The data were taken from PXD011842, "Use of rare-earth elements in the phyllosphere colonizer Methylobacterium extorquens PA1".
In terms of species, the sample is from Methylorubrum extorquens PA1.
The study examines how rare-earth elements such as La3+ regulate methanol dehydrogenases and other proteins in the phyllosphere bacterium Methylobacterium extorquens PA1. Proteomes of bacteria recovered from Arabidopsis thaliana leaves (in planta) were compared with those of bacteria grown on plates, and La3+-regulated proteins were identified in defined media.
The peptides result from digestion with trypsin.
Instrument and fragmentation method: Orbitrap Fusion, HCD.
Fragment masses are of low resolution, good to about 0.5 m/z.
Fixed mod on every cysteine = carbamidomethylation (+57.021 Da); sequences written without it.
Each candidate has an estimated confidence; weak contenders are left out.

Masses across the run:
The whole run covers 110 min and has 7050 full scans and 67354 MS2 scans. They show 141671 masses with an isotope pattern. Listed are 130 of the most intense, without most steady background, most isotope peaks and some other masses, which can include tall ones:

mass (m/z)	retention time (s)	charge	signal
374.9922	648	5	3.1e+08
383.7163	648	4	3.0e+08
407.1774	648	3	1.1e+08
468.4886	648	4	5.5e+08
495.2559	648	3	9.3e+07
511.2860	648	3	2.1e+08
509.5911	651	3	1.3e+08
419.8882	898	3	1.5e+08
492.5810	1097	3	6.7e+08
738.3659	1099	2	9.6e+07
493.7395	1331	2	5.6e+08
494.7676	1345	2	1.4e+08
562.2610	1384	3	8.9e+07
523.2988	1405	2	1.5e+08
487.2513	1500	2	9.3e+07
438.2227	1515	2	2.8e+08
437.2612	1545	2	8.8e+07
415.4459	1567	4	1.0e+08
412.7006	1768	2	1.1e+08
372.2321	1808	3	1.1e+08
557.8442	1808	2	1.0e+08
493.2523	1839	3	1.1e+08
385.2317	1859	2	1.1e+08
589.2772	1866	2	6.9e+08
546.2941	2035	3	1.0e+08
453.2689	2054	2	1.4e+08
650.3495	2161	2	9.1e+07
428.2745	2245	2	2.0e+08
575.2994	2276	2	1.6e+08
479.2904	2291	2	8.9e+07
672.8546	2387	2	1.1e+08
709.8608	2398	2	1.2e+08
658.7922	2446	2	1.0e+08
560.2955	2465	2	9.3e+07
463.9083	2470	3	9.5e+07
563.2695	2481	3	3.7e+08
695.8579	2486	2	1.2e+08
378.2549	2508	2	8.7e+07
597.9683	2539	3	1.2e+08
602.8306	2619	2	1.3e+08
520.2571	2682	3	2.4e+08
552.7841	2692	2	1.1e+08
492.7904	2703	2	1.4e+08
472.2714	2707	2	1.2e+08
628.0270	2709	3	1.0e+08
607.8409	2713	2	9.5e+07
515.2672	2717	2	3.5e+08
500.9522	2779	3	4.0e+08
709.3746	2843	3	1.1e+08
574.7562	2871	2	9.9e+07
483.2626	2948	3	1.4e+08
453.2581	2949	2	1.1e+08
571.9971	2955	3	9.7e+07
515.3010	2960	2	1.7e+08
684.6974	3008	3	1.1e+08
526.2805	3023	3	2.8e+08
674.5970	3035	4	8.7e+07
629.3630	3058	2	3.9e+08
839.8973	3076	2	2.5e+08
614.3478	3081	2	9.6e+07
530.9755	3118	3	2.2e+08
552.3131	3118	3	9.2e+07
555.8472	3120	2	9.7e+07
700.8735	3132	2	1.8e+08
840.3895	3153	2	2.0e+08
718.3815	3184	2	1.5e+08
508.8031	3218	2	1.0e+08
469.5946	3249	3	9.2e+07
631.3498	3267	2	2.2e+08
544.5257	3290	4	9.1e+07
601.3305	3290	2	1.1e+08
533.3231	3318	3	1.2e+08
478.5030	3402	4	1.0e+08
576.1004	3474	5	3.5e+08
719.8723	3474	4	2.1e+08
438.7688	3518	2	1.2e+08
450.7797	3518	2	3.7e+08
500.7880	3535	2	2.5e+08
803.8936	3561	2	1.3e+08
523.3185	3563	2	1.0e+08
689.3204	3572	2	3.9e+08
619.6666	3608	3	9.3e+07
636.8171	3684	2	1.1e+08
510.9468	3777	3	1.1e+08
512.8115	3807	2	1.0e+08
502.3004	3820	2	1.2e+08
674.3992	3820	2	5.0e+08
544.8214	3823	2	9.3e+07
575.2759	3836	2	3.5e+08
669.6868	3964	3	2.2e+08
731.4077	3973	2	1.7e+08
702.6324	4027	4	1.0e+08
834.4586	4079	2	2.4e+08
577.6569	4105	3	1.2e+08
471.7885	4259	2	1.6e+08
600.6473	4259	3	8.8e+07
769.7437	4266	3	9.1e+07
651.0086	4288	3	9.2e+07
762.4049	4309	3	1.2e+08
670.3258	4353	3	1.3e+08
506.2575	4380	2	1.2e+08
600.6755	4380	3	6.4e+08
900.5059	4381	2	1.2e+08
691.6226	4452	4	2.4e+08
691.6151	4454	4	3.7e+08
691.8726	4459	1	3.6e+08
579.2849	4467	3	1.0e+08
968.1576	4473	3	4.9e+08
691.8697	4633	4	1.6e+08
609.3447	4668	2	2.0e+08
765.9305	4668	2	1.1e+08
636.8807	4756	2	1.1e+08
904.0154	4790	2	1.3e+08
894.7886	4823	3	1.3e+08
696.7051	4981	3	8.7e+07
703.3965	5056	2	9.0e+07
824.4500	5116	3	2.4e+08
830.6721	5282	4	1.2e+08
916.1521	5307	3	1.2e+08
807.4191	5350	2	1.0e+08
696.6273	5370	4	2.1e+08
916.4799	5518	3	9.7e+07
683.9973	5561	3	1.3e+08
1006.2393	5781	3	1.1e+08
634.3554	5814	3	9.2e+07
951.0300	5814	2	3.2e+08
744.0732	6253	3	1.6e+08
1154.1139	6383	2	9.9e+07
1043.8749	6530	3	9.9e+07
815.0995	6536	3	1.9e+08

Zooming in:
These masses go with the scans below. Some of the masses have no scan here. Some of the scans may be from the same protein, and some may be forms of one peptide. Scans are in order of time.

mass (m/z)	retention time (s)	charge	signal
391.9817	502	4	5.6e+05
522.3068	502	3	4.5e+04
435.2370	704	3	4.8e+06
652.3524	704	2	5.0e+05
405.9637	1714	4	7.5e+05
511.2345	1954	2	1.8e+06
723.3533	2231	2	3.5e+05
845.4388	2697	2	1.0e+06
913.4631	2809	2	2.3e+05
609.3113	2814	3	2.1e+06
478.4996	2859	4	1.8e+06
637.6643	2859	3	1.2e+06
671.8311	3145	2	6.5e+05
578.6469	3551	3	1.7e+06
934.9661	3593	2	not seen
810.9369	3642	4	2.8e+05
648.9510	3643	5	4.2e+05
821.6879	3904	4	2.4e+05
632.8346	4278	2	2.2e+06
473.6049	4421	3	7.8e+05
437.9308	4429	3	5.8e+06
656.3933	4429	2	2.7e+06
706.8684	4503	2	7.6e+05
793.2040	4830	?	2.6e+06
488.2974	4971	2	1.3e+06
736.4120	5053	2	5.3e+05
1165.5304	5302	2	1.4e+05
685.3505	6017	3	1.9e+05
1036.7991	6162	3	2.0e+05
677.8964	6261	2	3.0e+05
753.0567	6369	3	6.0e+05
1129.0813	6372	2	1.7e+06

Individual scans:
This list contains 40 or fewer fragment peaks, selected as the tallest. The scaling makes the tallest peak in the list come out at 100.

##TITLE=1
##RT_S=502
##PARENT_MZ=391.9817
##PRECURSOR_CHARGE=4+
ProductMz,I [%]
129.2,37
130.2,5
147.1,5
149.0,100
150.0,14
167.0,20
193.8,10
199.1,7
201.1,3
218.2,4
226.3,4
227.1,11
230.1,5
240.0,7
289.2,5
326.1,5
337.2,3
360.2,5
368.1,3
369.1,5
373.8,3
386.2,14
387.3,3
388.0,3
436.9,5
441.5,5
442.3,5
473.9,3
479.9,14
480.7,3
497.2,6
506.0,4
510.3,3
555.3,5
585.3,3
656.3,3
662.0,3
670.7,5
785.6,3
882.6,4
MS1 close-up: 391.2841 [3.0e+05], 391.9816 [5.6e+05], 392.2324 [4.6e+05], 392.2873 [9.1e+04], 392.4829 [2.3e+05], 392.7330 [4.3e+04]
Peak assignments:
147.1: y1 +K
218.2: y2 +A
289.2: y3 +A
386.2: y4 +P
193.8: y4++
585.3: y6 +AK
656.3: y7 +A
785.6: y8 +E
882.6: y9 +P
506.0: y10++ +K
479.9: y14+++
226.3: b2 +KP
555.3: b5 +EVT
129.2: y1-H2O
201.1: y2-NH3
337.2: b3-H2O
387.3: y4 isotope
ID: KPEVTKPEAAKPAAK (0.99)
Protein: Serine-type D-alanyl-D-alanine carboxypeptidase (TK0001_4910, A0A2N9AVX1, Methylorubrum extorquens)

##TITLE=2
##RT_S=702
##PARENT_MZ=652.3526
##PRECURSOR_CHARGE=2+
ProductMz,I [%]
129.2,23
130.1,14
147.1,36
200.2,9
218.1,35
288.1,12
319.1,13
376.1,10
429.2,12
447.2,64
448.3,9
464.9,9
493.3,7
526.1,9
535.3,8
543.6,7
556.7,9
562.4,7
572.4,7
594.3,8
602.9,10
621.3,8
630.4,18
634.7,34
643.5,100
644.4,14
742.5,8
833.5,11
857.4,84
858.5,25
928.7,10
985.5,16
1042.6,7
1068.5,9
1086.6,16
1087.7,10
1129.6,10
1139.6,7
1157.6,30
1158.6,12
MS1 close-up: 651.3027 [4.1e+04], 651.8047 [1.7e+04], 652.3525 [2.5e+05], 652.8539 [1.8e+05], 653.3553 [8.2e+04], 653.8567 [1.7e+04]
Peak assignments:
147.1: y1 +K
218.1: y2 +A
319.1: y3 +T
376.1: y4 +G
447.2: y5 +A
562.4: y6 +D
833.5: y9 +TGL
602.9: y12++ +TNR
572.4: b5
742.5: b7 +GL
857.4: b8 +D
464.9: b9++ +A
985.5: b10 +G
493.3: b10++
1086.6: b11 +T
1157.6: b12 +A
129.2: y1-H2O
1068.5: b11-H2O
1139.6: b12-H2O
429.2: y5-H2O or b8++
643.5: precursor-H2O++
448.3: y5 isotope
858.5: b8 isotope
1087.7: b11 isotope
1158.6: b12 isotope
ID: VTNRTGLDAGTAK (0.99)
Protein: DUF2267 domain-containing protein (KEC54_25415, A0A1P8QNE7, Methylorubrum extorquens)

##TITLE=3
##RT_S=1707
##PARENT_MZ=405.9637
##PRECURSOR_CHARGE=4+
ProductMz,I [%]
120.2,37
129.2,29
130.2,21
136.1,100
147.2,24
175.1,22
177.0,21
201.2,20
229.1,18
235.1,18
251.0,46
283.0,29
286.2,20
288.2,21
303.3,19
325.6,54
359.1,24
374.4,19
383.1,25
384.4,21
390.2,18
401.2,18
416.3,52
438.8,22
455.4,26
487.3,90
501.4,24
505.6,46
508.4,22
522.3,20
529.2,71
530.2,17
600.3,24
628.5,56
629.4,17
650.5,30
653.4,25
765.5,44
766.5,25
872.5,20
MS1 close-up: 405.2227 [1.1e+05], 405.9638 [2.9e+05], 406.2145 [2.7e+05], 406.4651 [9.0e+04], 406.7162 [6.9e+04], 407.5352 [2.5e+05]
Peak assignments:
147.2: y1 +K
303.3: y2 +R
416.3: y3 +L
487.3: y4 +A
650.5: y5 +Y
765.5: y6 +D
383.1: y6++
508.4: y12+++
229.1: b2 +VE
251.0: b4++ +RD
628.5: b5 +Q
129.2: y1-H2O
286.2: y2-NH3
201.2: a2
136.1: Y immonium
629.4: b5 isotope
766.5: y6 isotope
ID: VERDQVEDYALRK (0.99)
Protein: Methionine synthase (Mchl_1882, B7KV74, Methylorubrum extorquens)

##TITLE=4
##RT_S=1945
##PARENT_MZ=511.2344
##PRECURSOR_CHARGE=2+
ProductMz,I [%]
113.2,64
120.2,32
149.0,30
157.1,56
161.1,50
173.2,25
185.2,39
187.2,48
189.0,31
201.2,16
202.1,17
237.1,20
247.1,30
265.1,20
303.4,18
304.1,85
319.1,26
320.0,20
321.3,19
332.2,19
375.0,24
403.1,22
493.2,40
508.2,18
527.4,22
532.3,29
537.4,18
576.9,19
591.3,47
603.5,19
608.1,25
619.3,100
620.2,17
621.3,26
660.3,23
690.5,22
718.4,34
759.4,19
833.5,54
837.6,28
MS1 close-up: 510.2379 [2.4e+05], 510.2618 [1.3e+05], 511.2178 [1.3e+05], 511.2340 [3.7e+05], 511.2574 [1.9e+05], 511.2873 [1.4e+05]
Peak assignments:
532.3: y4
619.3: y5 +S
718.4: y6 +V
833.5: y7 +D
189.0: b2 +GM
157.1: y1-H2O
161.1: a2
304.1: b3 or y2
403.1: b4 or y3
620.2: y5 isotope
ID: GMDVSEVER (0.99)
Protein: Methionine synthase (Mchl_1882, B7KV74, Methylorubrum extorquens)

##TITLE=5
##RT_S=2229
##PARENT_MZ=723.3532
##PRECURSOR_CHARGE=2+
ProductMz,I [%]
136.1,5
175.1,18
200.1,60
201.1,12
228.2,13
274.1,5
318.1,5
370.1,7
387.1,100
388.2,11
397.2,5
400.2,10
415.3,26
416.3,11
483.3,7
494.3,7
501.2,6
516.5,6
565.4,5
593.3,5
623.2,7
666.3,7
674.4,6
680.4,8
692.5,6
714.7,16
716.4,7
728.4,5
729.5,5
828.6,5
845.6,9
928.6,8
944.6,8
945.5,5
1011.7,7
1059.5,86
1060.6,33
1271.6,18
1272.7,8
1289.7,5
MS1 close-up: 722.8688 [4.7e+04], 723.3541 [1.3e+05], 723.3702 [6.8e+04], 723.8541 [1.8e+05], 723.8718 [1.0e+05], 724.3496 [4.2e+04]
Peak assignments: -
ID: not identified

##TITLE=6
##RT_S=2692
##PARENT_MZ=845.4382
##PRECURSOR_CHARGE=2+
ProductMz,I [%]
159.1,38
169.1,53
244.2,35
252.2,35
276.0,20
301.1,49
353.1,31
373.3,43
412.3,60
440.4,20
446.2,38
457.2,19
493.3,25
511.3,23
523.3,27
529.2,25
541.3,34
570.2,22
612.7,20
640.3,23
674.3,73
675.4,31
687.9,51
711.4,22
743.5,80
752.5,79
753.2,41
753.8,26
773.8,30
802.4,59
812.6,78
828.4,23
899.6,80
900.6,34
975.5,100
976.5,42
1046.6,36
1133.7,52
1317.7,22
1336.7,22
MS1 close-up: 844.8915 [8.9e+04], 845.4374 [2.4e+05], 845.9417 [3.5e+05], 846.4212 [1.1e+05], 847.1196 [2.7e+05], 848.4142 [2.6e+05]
Peak assignments:
244.2: y2 +PK
412.3: y4 +PA
541.3: y5 +E
640.3: y6 +V
711.4: y7 +A
812.6: y8 +T
975.5: y9 +Y
1046.6: y10 +A
1133.7: y11 +S
752.5: y15++
523.3: y5-H2O
1317.7: y13-H2O
169.1: b2-H2O
159.1: a2
529.2: a6
976.5: y9 isotope
ID: SVPATTSAYTAVEPAPK (0.99)
Protein: Serine-type D-alanyl-D-alanine carboxypeptidase (TK0001_4910, A0A2N9AVX1, Methylorubrum extorquens)

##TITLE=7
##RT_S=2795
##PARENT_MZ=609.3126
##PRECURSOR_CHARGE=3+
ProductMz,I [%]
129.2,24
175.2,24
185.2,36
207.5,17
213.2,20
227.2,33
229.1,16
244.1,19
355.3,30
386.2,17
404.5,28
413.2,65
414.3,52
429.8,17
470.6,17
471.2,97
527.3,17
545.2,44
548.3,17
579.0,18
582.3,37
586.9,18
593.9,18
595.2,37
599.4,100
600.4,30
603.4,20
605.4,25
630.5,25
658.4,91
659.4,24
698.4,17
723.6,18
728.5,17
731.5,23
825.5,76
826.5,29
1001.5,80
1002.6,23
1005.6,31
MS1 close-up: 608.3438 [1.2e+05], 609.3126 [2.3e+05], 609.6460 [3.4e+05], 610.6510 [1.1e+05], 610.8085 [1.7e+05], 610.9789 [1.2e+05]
Peak assignments:
175.2: y1 +R
414.3: y4 +PAA
471.2: y5 +G
599.4: y6 +Q
728.5: y7 +E
825.5: y8 +P
413.2: y8++
470.6: y9++ +D
545.2: b5
658.4: b6 +I
386.2: b7++ +L
1001.5: b9 +DD
582.3: y6-NH3
527.3: b5-H2O
605.4: b11-H2O++
603.4: precursor-H2O+++
600.4: y6 isotope
659.4: b6 isotope
1002.6: b9 isotope
ID: GRYPAILDDPEQGPAAR (0.99)
Protein: Methionine synthase (Mchl_1882, B7KV74, Methylorubrum extorquens)

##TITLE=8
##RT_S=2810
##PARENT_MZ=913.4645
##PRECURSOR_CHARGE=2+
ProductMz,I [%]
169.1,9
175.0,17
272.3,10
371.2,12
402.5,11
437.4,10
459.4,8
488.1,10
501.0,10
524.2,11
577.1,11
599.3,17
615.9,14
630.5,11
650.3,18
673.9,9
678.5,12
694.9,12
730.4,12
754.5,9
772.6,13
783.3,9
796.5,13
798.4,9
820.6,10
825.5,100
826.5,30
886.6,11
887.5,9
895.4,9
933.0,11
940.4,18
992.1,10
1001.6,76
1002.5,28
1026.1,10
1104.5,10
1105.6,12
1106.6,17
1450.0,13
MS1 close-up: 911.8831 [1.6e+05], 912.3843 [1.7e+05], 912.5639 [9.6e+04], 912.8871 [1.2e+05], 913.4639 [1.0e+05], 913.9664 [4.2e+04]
Same neutral mass as scan 7, in a different charge state and at about the same time. Shared peaks include that scan's b9, y1, y6 and y8.
Peak assignments:
175.0: y1 +R
599.3: y6
825.5: y8 +PE
940.4: y9 +D
1450.0: y14
886.6: b8
1001.6: b9 +D
678.5: b12++ +PEQ
754.5: b7-NH3
630.5: a6
826.5: y8 isotope
1002.5: b9 isotope
ID: GRYPAILDDPEQGPAAR (0.90)
Protein: Methionine synthase (Mchl_1882, B7KV74, Methylorubrum extorquens)

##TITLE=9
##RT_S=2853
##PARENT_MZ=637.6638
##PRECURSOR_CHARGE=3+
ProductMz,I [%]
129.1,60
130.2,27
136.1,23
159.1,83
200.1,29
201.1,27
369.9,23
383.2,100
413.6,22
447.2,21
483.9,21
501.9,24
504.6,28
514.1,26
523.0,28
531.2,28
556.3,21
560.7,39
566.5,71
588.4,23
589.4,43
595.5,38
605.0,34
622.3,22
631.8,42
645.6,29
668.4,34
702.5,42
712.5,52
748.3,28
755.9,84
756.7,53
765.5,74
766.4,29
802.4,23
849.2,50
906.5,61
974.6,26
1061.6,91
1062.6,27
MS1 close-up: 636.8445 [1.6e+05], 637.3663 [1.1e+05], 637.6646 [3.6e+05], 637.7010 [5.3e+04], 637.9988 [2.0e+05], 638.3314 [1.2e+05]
Peak assignments:
668.4: y6
765.5: y7 +P
447.2: y8++ +K
1061.6: y10 +PA
595.5: y11++ +K
712.5: y13++ +AY
755.9: y14++ +S
504.6: y14+++
849.2: y15++ +W
566.5: y15+++
906.5: y16++ +D
605.0: y16+++
622.3: b11++
748.3: y7-NH3
531.2: y10++ or a5
631.8: precursor-H2O+++
136.1: Y immonium
159.1: W immonium
766.4: y7 isotope
1062.6: y10 isotope
ID: VDWSAYKPAKPSFTGTR (0.99)
Protein: Methionine synthase (Mchl_1882, B7KV74, Methylorubrum extorquens)

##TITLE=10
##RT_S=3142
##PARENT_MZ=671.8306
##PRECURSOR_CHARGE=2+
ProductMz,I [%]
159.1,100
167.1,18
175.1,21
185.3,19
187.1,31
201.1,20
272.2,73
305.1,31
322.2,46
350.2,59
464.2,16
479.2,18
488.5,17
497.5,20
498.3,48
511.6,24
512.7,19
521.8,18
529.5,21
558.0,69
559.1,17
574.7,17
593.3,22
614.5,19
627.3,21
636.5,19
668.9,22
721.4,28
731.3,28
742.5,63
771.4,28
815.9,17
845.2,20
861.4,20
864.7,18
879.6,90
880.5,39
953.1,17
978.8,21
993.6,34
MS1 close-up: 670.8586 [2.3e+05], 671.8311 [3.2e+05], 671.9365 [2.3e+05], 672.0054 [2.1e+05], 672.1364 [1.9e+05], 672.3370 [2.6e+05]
Peak assignments:
175.1: y1 +R
272.2: y2 +P
498.3: y4 +PE
879.6: y8
993.6: y9 +N
497.5: y9++
350.2: b2 +WY
464.2: b3 +N
593.3: y5-H2O
322.2: a2
880.5: y8 isotope
ID: WYNPNGLPEPR (0.99)
Protein: Serine-type D-alanyl-D-alanine carboxypeptidase (TK0001_4910, A0A2N9AVX1, Methylorubrum extorquens)

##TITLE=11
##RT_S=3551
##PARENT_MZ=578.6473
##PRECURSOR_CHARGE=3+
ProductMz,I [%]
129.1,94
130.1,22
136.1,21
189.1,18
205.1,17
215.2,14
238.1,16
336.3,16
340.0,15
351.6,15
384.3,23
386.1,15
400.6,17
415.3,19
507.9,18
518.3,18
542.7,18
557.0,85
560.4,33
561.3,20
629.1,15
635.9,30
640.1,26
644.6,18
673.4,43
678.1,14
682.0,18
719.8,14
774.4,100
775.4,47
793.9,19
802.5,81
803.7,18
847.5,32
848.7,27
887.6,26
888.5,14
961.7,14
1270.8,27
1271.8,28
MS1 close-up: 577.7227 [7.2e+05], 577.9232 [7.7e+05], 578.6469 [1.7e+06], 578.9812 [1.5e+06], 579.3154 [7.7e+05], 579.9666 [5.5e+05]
Peak assignments:
560.4: y5
673.4: y6 +L
774.4: y7 +T
887.6: y8 +I
1270.8: y12
635.9: y12++
189.1: b2 +MG
336.3: b3 +F
847.5: b8
129.1: y1-H2O
415.3: b8-H2O++
775.4: y7 isotope
888.5: y8 isotope
ID: MGFKPGTQITLDNALK (0.99)
Protein: Serine-type D-alanyl-D-alanine carboxypeptidase (TK0001_4910, A0A2N9AVX1, Methylorubrum extorquens)

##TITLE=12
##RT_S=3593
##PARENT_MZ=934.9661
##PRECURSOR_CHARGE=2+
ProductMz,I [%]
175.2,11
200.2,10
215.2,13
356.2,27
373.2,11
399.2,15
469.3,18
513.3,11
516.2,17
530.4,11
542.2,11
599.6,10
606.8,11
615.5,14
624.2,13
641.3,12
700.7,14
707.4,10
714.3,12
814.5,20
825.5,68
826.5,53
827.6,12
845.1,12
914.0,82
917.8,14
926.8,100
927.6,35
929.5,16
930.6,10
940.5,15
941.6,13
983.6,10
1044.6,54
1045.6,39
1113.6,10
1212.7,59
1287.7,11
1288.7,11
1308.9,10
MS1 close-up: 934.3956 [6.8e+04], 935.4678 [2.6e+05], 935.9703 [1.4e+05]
Peak assignments: -
ID: unknown

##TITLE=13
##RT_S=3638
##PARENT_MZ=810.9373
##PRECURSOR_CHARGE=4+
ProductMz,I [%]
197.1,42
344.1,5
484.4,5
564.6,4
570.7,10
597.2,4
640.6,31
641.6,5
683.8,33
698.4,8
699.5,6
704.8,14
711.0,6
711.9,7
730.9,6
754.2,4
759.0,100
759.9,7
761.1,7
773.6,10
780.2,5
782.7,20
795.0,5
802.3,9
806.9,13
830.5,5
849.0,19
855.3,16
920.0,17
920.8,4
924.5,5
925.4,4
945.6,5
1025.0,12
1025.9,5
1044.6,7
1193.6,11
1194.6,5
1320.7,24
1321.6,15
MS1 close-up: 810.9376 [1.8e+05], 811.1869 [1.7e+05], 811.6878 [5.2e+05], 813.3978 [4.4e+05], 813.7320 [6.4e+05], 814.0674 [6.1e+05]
Peak assignments:
640.6: y12++
704.8: y13++ +K
761.1: y14++ +I
855.3: y16++ +ST
570.7: y16+++
1025.0: y19++ +PLE
683.8: y19+++
754.2: y21+++ +PD
773.6: y22+++ +G
484.4: b4
597.2: b5 +L
698.4: b6 +T
924.5: b8 +PE
1193.6: b11 +GPD
920.0: y17++ or y26+++
1194.6: b11 isotope
ID: DRPDLTPEGPDPLESTIKPTAAPVRPITTR (0.90)
Protein: TRAP transporter small permease protein (TK0001_4634, A0A2N9AV79, Methylorubrum extorquens)

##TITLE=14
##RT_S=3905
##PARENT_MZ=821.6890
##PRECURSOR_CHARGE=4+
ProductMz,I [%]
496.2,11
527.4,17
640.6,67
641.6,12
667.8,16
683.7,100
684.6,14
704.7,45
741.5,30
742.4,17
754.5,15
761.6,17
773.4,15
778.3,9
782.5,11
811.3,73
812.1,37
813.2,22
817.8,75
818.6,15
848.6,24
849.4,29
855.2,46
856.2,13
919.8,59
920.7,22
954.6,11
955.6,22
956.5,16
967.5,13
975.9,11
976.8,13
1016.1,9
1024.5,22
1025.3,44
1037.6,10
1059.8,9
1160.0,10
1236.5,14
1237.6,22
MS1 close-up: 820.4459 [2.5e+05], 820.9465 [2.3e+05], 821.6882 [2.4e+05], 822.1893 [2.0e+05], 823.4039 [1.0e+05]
Peak assignments: -
ID: unknown

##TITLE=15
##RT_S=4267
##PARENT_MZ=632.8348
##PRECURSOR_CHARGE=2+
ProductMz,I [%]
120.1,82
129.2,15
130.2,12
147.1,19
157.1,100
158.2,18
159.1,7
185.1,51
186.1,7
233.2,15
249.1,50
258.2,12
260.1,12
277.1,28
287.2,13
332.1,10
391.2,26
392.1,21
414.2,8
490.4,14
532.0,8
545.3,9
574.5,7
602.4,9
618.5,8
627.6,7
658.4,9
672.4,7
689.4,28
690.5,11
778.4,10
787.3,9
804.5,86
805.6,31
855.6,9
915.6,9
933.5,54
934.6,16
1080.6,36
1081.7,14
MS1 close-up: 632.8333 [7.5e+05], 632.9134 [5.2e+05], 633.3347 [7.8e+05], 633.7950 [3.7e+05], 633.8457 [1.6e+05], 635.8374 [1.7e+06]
Peak assignments:
147.1: y1 +K
260.1: y2 +L
391.2: y3 +M
490.4: y4 +V
618.5: y5 +Q
689.4: y6 +A
804.5: y7 +D
933.5: y8 +E
1080.6: y9 +F
185.1: b2 +AL
332.1: b3 +F
129.2: y1-H2O
672.4: y6-NH3
915.6: y8-H2O
532.0: y9-H2O++
157.1: a2
120.1: F immonium
690.5: y6 isotope
805.6: y7 isotope
934.6: y8 isotope
1081.7: y9 isotope
ID: ALFEDAQVMLK (0.99)
Protein: Methionine synthase (Mchl_1882, B7KV74, Methylorubrum extorquens)

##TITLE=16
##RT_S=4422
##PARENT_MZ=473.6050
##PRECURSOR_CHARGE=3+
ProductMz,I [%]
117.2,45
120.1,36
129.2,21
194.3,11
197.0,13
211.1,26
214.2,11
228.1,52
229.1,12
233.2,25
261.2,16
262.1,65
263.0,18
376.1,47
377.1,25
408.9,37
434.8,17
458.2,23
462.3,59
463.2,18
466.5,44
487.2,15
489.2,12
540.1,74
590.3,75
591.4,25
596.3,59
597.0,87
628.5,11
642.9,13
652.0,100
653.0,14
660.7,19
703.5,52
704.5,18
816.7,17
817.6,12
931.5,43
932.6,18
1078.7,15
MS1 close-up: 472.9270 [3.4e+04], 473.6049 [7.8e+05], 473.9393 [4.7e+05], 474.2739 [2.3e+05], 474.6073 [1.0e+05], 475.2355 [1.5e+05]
Peak assignments:
262.1: y2 +SR
462.3: y4 +AE
590.3: y5 +K
703.5: y6 +L
408.9: y7++ +L
931.5: y8 +D
466.5: y8++
1078.7: y9 +F
540.1: y9++
596.3: y10++ +L
660.7: y11++ +Q
228.1: b2 +VQ
211.1: b2-NH3
120.1: F immonium
463.2: y4 isotope
591.4: y5 isotope
704.5: y6 isotope
932.6: y8 isotope
ID: VQLFDLLKAESR (0.99)
Protein: Methionine synthase (Mchl_1882, B7KV74, Methylorubrum extorquens)

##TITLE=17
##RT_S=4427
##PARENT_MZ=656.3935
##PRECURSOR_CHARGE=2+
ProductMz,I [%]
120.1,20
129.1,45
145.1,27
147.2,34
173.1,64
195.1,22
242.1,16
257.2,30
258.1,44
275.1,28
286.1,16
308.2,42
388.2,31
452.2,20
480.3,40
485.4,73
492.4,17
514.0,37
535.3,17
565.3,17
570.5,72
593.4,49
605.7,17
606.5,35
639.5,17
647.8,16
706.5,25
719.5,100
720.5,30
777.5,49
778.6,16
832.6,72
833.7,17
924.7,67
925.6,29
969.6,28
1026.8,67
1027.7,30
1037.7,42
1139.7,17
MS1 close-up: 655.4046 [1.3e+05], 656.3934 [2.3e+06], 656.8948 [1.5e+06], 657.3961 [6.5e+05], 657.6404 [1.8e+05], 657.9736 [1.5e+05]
Peak assignments:
147.2: y1 +K
275.1: y2 +Q
388.2: y3 +L
535.3: y4 +F
606.5: y5 +A
719.5: y6 +L
832.6: y7 +I
969.6: y8 +H
485.4: y8++
1026.8: y9 +G
514.0: y9++
1139.7: y10 +I
570.5: y10++
173.1: b2 +TA
286.1: b3 +I
480.3: b5 +GH
593.4: b6 +I
706.5: b7 +L
777.5: b8 +A
924.7: b9 +F
1037.7: b10 +L
129.1: y1-H2O
257.2: y2-H2O
145.1: a2
120.1: F immonium
720.5: y6 isotope
778.6: b8 isotope
833.7: y7 isotope
925.6: b9 isotope
1027.7: y9 isotope
ID: TAIGHILAFLQK (0.99)
Protein: DUF2267 domain-containing protein (KEC54_25415, A0A1P8QNE7, Methylorubrum extorquens)

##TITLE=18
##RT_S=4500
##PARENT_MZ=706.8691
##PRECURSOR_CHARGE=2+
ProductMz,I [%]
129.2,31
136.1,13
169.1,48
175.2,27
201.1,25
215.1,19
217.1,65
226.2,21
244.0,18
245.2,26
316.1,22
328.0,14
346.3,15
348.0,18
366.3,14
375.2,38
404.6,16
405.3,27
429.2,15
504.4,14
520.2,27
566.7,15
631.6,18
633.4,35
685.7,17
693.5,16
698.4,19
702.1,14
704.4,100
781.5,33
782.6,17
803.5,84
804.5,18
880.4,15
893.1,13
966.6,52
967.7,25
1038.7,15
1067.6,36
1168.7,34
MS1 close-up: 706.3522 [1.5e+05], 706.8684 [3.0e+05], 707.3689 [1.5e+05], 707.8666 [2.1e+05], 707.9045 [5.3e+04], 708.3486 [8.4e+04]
Peak assignments:
175.2: y1 +R
405.3: y3 +MV
520.2: y4 +D
633.4: y5 +L
704.4: y6 +A
803.5: y7 +V
966.6: y8 +Y
1067.6: y9 +T
1168.7: y10 +T
245.2: b2 +LM
346.3: b3 +T
429.2: b4-H2O
217.1: a2
136.1: Y immonium
804.5: y7 isotope
967.7: y8 isotope
ID: LMTTYVALDMVR (0.99)
Protein: Serine-type D-alanyl-D-alanine carboxypeptidase (TK0001_4910, A0A2N9AVX1, Methylorubrum extorquens)

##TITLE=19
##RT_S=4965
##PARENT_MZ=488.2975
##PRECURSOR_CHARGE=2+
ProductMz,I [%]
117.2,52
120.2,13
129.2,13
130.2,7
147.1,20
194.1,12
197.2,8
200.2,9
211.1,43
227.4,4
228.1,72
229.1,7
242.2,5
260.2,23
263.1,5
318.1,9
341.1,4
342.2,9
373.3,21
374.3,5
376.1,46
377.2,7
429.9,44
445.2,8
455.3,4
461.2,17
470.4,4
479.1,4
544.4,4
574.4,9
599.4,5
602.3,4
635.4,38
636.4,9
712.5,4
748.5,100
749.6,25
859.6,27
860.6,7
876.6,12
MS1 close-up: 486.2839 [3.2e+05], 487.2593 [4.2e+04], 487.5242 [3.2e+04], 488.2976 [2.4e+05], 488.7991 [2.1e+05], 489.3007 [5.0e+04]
Against scan 16, this peptide measures about 443.21 Da lighter. Recurring here: that scan's b2. Moved by the same mass, divided by the ion's charge: that scan's y5 to 147.1 (y1 here), y6 to 260.2 (y2 here), y9 to 635.4 (y5 here), y9++ to 318.1 (y5++ here).
Peak assignments:
147.1: y1 +K
260.2: y2 +L
373.3: y3 +L
635.4: y5 +FD
318.1: y5++
748.5: y6 +L
876.6: y7 +Q
228.1: b2 +VQ
129.2: y1-H2O
242.2: y2-H2O
429.9: y7-H2O++
211.1: b2-NH3
200.2: a2
120.2: F immonium
374.3: y3 isotope
636.4: y5 isotope
749.6: y6 isotope
ID: VQLFDLLK (0.99)
Protein: Methionine synthase (Mchl_1882, B7KV74, Methylorubrum extorquens)

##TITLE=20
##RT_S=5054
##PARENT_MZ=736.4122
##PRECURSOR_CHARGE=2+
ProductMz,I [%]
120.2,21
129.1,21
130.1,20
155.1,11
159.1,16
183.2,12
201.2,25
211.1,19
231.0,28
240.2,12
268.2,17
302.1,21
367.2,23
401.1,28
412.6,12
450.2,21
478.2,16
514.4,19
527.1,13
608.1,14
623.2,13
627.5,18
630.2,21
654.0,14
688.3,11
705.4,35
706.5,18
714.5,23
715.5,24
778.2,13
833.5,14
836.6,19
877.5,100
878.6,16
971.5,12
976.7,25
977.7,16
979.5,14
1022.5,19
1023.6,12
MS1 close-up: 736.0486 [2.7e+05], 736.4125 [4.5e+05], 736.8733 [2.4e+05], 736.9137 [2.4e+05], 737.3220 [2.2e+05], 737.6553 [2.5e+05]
Peak assignments:
514.4: y4
627.5: y5 +L
714.5: y6 +S
877.5: y7 +Y
976.7: y8 +V
211.1: b2-H2O
268.2: b3-H2O
201.2: a2
878.6: y7 isotope
977.7: y8 isotope
ID: EVGPLVYSLLPER (0.99)
Protein: Pseudouridine synthase (BK022_07760, A0A1S1P911, Methylorubrum extorquens)

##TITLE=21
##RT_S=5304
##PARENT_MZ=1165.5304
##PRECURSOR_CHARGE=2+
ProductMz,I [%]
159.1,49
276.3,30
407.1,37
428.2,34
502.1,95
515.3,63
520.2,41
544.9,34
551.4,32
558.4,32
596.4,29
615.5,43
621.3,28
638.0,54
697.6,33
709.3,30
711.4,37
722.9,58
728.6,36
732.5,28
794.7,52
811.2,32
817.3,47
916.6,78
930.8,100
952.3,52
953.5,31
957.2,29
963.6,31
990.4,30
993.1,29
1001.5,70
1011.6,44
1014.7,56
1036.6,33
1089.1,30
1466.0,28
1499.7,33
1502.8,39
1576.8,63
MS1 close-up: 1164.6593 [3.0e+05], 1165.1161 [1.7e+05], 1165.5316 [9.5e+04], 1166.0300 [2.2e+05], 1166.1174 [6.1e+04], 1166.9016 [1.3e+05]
Peak assignments:
276.3: y2 +EK
930.8: y8
1001.5: y9 +A
1576.8: y14
520.2: b4
159.1: W immonium
ID: EFWGYAPDEAYAPEELVSEK (0.80)
Protein: Methionine synthase (Mchl_1882, B7KV74, Methylorubrum extorquens), if the peptide is right

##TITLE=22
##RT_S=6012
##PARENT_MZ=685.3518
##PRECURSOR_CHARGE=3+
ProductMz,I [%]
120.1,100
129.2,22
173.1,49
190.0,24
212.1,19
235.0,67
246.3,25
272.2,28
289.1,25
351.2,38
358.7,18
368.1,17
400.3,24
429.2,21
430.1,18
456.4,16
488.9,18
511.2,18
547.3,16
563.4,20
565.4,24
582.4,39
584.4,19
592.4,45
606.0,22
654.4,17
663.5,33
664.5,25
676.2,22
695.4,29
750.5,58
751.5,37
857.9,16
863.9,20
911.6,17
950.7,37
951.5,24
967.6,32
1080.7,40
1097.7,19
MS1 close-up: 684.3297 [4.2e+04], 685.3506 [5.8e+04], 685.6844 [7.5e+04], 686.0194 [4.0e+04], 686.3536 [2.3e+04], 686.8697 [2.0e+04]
Peak assignments:
351.2: y3 +FGK
592.4: y5 +IQ
663.5: y6 +A
750.5: y7 +S
950.7: y9 +SI
1097.7: y10 +F
606.0: y11++ +L
129.2: y1-H2O
584.4: b5-H2O
235.0: a2
120.1: F immonium
751.5: y7 isotope
951.5: y9 isotope
ID: DFPNQQNLFSISAIQFGK (0.90)
Protein: Serine-type D-alanyl-D-alanine carboxypeptidase (TK0001_4910, A0A2N9AVX1, Methylorubrum extorquens)

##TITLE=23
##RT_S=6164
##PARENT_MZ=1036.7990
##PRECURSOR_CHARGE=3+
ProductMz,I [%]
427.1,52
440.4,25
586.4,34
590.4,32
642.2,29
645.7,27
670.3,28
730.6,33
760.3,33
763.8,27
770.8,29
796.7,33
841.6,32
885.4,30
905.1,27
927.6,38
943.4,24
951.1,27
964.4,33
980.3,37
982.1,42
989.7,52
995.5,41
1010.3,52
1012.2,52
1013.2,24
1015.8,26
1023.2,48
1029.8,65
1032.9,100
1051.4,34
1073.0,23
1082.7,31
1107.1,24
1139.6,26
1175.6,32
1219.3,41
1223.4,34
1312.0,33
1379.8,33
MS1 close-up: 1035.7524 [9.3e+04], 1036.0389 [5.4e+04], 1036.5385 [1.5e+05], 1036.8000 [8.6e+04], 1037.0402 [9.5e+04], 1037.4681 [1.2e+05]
Peak assignments:
989.7: y8
1175.6: y10 +AD
1379.8: y12 +GF
905.1: y17++
1139.6: y22++
1312.0: y25++ +SWA
885.4: b19-H2O++
760.3: b7 or y22+++
ID: SANDVSWAIGEGLGGSVEGFADMMNETAHR (0.90)
Protein: Serine-type D-alanyl-D-alanine carboxypeptidase (TK0001_4910, A0A2N9AVX1, Methylorubrum extorquens)

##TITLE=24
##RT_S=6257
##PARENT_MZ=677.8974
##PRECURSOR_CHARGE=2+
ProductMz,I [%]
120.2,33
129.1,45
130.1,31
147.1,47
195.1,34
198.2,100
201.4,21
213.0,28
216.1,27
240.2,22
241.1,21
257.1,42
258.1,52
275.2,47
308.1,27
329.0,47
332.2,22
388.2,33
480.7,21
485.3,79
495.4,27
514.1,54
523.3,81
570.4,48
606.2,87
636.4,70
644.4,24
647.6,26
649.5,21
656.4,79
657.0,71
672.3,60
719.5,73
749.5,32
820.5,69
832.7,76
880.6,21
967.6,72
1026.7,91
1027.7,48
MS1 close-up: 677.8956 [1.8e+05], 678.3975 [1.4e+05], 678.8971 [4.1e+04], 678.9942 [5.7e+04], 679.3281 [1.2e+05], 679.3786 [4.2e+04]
Against scan 17, this peptide measures about 43.01 Da heavier. The peaks in common include that scan's y3, y5, y6, y7, y8++, y9, y9++ and y10++. Shifted by that mass: scan 17's b2 to 216.1, b3 to 329.0, b5 to 523.3, b6 to 636.4, b7 to 749.5.
Peak assignments:
147.1: y1 +K
275.2: y2 +Q
388.2: y3 +L
606.2: y5 +AF
719.5: y6 +L
832.7: y7 +I
485.3: y8++ +H
1026.7: y9 +G
514.1: y9++
570.4: y10++ +I
216.1: b2 +[+43.0058]-TA
329.0: b3 +I
523.3: b5 +GH
636.4: b6 +I
749.5: b7 +L
820.5: b8 +A
967.6: b9 +F
129.1: y1-H2O
257.1: y2-H2O
198.2: b2-H2O
495.4: a5
120.2: F immonium
1027.7: y9 isotope
ID: [+43.0058]-TAIGHILAFLQK (0.90)
Protein: DUF2267 domain-containing protein (KEC54_25415, A0A1P8QNE7, Methylorubrum extorquens)

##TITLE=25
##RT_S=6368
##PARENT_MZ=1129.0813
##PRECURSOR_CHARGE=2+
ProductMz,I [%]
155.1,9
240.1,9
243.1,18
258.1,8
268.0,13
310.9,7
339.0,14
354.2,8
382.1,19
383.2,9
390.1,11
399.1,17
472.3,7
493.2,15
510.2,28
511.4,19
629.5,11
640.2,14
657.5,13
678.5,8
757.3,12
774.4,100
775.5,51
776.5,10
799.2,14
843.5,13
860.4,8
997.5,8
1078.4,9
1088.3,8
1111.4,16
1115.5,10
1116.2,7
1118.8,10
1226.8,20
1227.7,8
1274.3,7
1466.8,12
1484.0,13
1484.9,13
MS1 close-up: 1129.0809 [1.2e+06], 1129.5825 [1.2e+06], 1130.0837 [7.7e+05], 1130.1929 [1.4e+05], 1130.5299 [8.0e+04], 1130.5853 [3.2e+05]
Peak assignments:
774.4: y7
258.1: b2 +EK
860.4: b8
1226.8: b12
1484.0: b15 +GSI
240.1: b2-H2O
843.5: b8-NH3
1466.8: b15-NH3
997.5: b10-NH3 or b20++
775.5: y7 isotope
1227.7: b12 isotope
1484.9: b15 isotope
ID: EKAGEDVMGPIVGSIPGLNQFV (0.60)
Protein: DUF2267 domain-containing protein (KEC54_25415, A0A1P8QNE7, Methylorubrum extorquens), if the peptide is right

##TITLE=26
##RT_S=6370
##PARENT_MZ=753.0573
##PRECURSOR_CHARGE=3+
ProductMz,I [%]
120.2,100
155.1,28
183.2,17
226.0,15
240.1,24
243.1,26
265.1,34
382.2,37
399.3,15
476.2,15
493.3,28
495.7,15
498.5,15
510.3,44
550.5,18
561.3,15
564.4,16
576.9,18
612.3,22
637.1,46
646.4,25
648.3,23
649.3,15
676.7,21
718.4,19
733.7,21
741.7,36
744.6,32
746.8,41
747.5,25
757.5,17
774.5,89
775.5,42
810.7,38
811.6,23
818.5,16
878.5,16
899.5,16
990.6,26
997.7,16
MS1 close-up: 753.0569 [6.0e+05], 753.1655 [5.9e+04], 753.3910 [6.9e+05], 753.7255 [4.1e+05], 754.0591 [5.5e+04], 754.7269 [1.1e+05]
Peak assignments:
265.1: y2 +FV
774.5: y7
564.4: b11++
240.1: b2-H2O
612.3: b6-H2O
899.5: b9-H2O
810.7: b17-H2O++
120.2: F immonium
775.5: y7 isotope
ID: EKAGEDVMGPIVGSIPGLNQFV (0.60)
Protein: DUF2267 domain-containing protein (KEC54_25415, A0A1P8QNE7, Methylorubrum extorquens), if the peptide is right

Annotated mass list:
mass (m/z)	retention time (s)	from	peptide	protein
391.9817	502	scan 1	KPEVTKPEAAKPAAK	Serine-type D-alanyl-D-alanine carboxypeptidase (A0A2N9AVX1)
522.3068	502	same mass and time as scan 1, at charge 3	KPEVTKPEAAKPAAK	Serine-type D-alanyl-D-alanine carboxypeptidase (A0A2N9AVX1)
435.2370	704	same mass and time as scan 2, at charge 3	VTNRTGLDAGTAK	DUF2267 domain-containing protein (A0A1P8QNE7)
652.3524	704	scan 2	VTNRTGLDAGTAK	DUF2267 domain-containing protein (A0A1P8QNE7)
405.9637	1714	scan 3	VERDQVEDYALRK	Methionine synthase (B7KV74)
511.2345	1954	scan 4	GMDVSEVER	Methionine synthase (B7KV74)
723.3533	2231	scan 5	unknown	-
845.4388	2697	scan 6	SVPATTSAYTAVEPAPK	Serine-type D-alanyl-D-alanine carboxypeptidase (A0A2N9AVX1)
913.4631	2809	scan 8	GRYPAILDDPEQGPAAR	Methionine synthase (B7KV74)
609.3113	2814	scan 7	GRYPAILDDPEQGPAAR	Methionine synthase (B7KV74)
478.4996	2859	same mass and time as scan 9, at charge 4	VDWSAYKPAKPSFTGTR	Methionine synthase (B7KV74)
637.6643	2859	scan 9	VDWSAYKPAKPSFTGTR	Methionine synthase (B7KV74)
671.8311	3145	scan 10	WYNPNGLPEPR	Serine-type D-alanyl-D-alanine carboxypeptidase (A0A2N9AVX1)
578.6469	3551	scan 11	MGFKPGTQITLDNALK	Serine-type D-alanyl-D-alanine carboxypeptidase (A0A2N9AVX1)
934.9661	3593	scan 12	unknown	-
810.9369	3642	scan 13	DRPDLTPEGPDPLESTIKPTAAPVRPITTR	TRAP transporter small permease protein (A0A2N9AV79)
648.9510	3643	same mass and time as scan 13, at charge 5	DRPDLTPEGPDPLESTIKPTAAPVRPITTR	TRAP transporter small permease protein (A0A2N9AV79)
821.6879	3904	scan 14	unknown	-
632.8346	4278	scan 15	ALFEDAQVMLK	Methionine synthase (B7KV74)
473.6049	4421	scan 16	VQLFDLLKAESR	Methionine synthase (B7KV74)
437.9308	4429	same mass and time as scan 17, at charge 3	TAIGHILAFLQK	DUF2267 domain-containing protein (A0A1P8QNE7)
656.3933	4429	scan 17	TAIGHILAFLQK	DUF2267 domain-containing protein (A0A1P8QNE7)
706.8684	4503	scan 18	LMTTYVALDMVR	Serine-type D-alanyl-D-alanine carboxypeptidase (A0A2N9AVX1)
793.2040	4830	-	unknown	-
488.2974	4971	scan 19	VQLFDLLK	Methionine synthase (B7KV74)
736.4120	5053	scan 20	EVGPLVYSLLPER	Pseudouridine synthase (A0A1S1P911)
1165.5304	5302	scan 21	EFWGYAPDEAYAPEELVSEK (uncertain)	Methionine synthase (B7KV74), if the peptide is right
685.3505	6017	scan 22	DFPNQQNLFSISAIQFGK	Serine-type D-alanyl-D-alanine carboxypeptidase (A0A2N9AVX1)
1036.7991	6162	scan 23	SANDVSWAIGEGLGGSVEGFADMMNETAHR	Serine-type D-alanyl-D-alanine carboxypeptidase (A0A2N9AVX1)
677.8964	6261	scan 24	[+43.0058]-TAIGHILAFLQK	DUF2267 domain-containing protein (A0A1P8QNE7)
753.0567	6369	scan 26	EKAGEDVMGPIVGSIPGLNQFV (uncertain)	DUF2267 domain-containing protein (A0A1P8QNE7), if the peptide is right
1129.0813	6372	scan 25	EKAGEDVMGPIVGSIPGLNQFV (uncertain)	DUF2267 domain-containing protein (A0A1P8QNE7), if the peptide is right

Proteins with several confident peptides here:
- Scans 1, 6, 10, 11, 18, 22 and 23: 7 peptides of Serine-type D-alanyl-D-alanine carboxypeptidase (TK0001_4910, A0A2N9AVX1, Methylorubrum extorquens). These scans cover residues 58-69, 93-108, 114-143, 151-161, 179-196, 444-460 and 473-487 of its 501 residues.
- Scans 2, 17 and 24: 2 peptides of DUF2267 domain-containing protein (KEC54_25415, A0A1P8QNE7, Methylorubrum extorquens). These scans cover residues 8-32 of its 128 residues. Scans 25 and 26 may belong here too.
- Scans 3, 4, 7, 8, 9, 15, 16 and 19: 7 peptides of Methionine synthase (Mchl_1882, B7KV74, Methylorubrum extorquens). These scans cover residues 929-945, 972-999, 1164-1175 and 1210-1231 of its 1250 residues. Scan 21 may belong here too.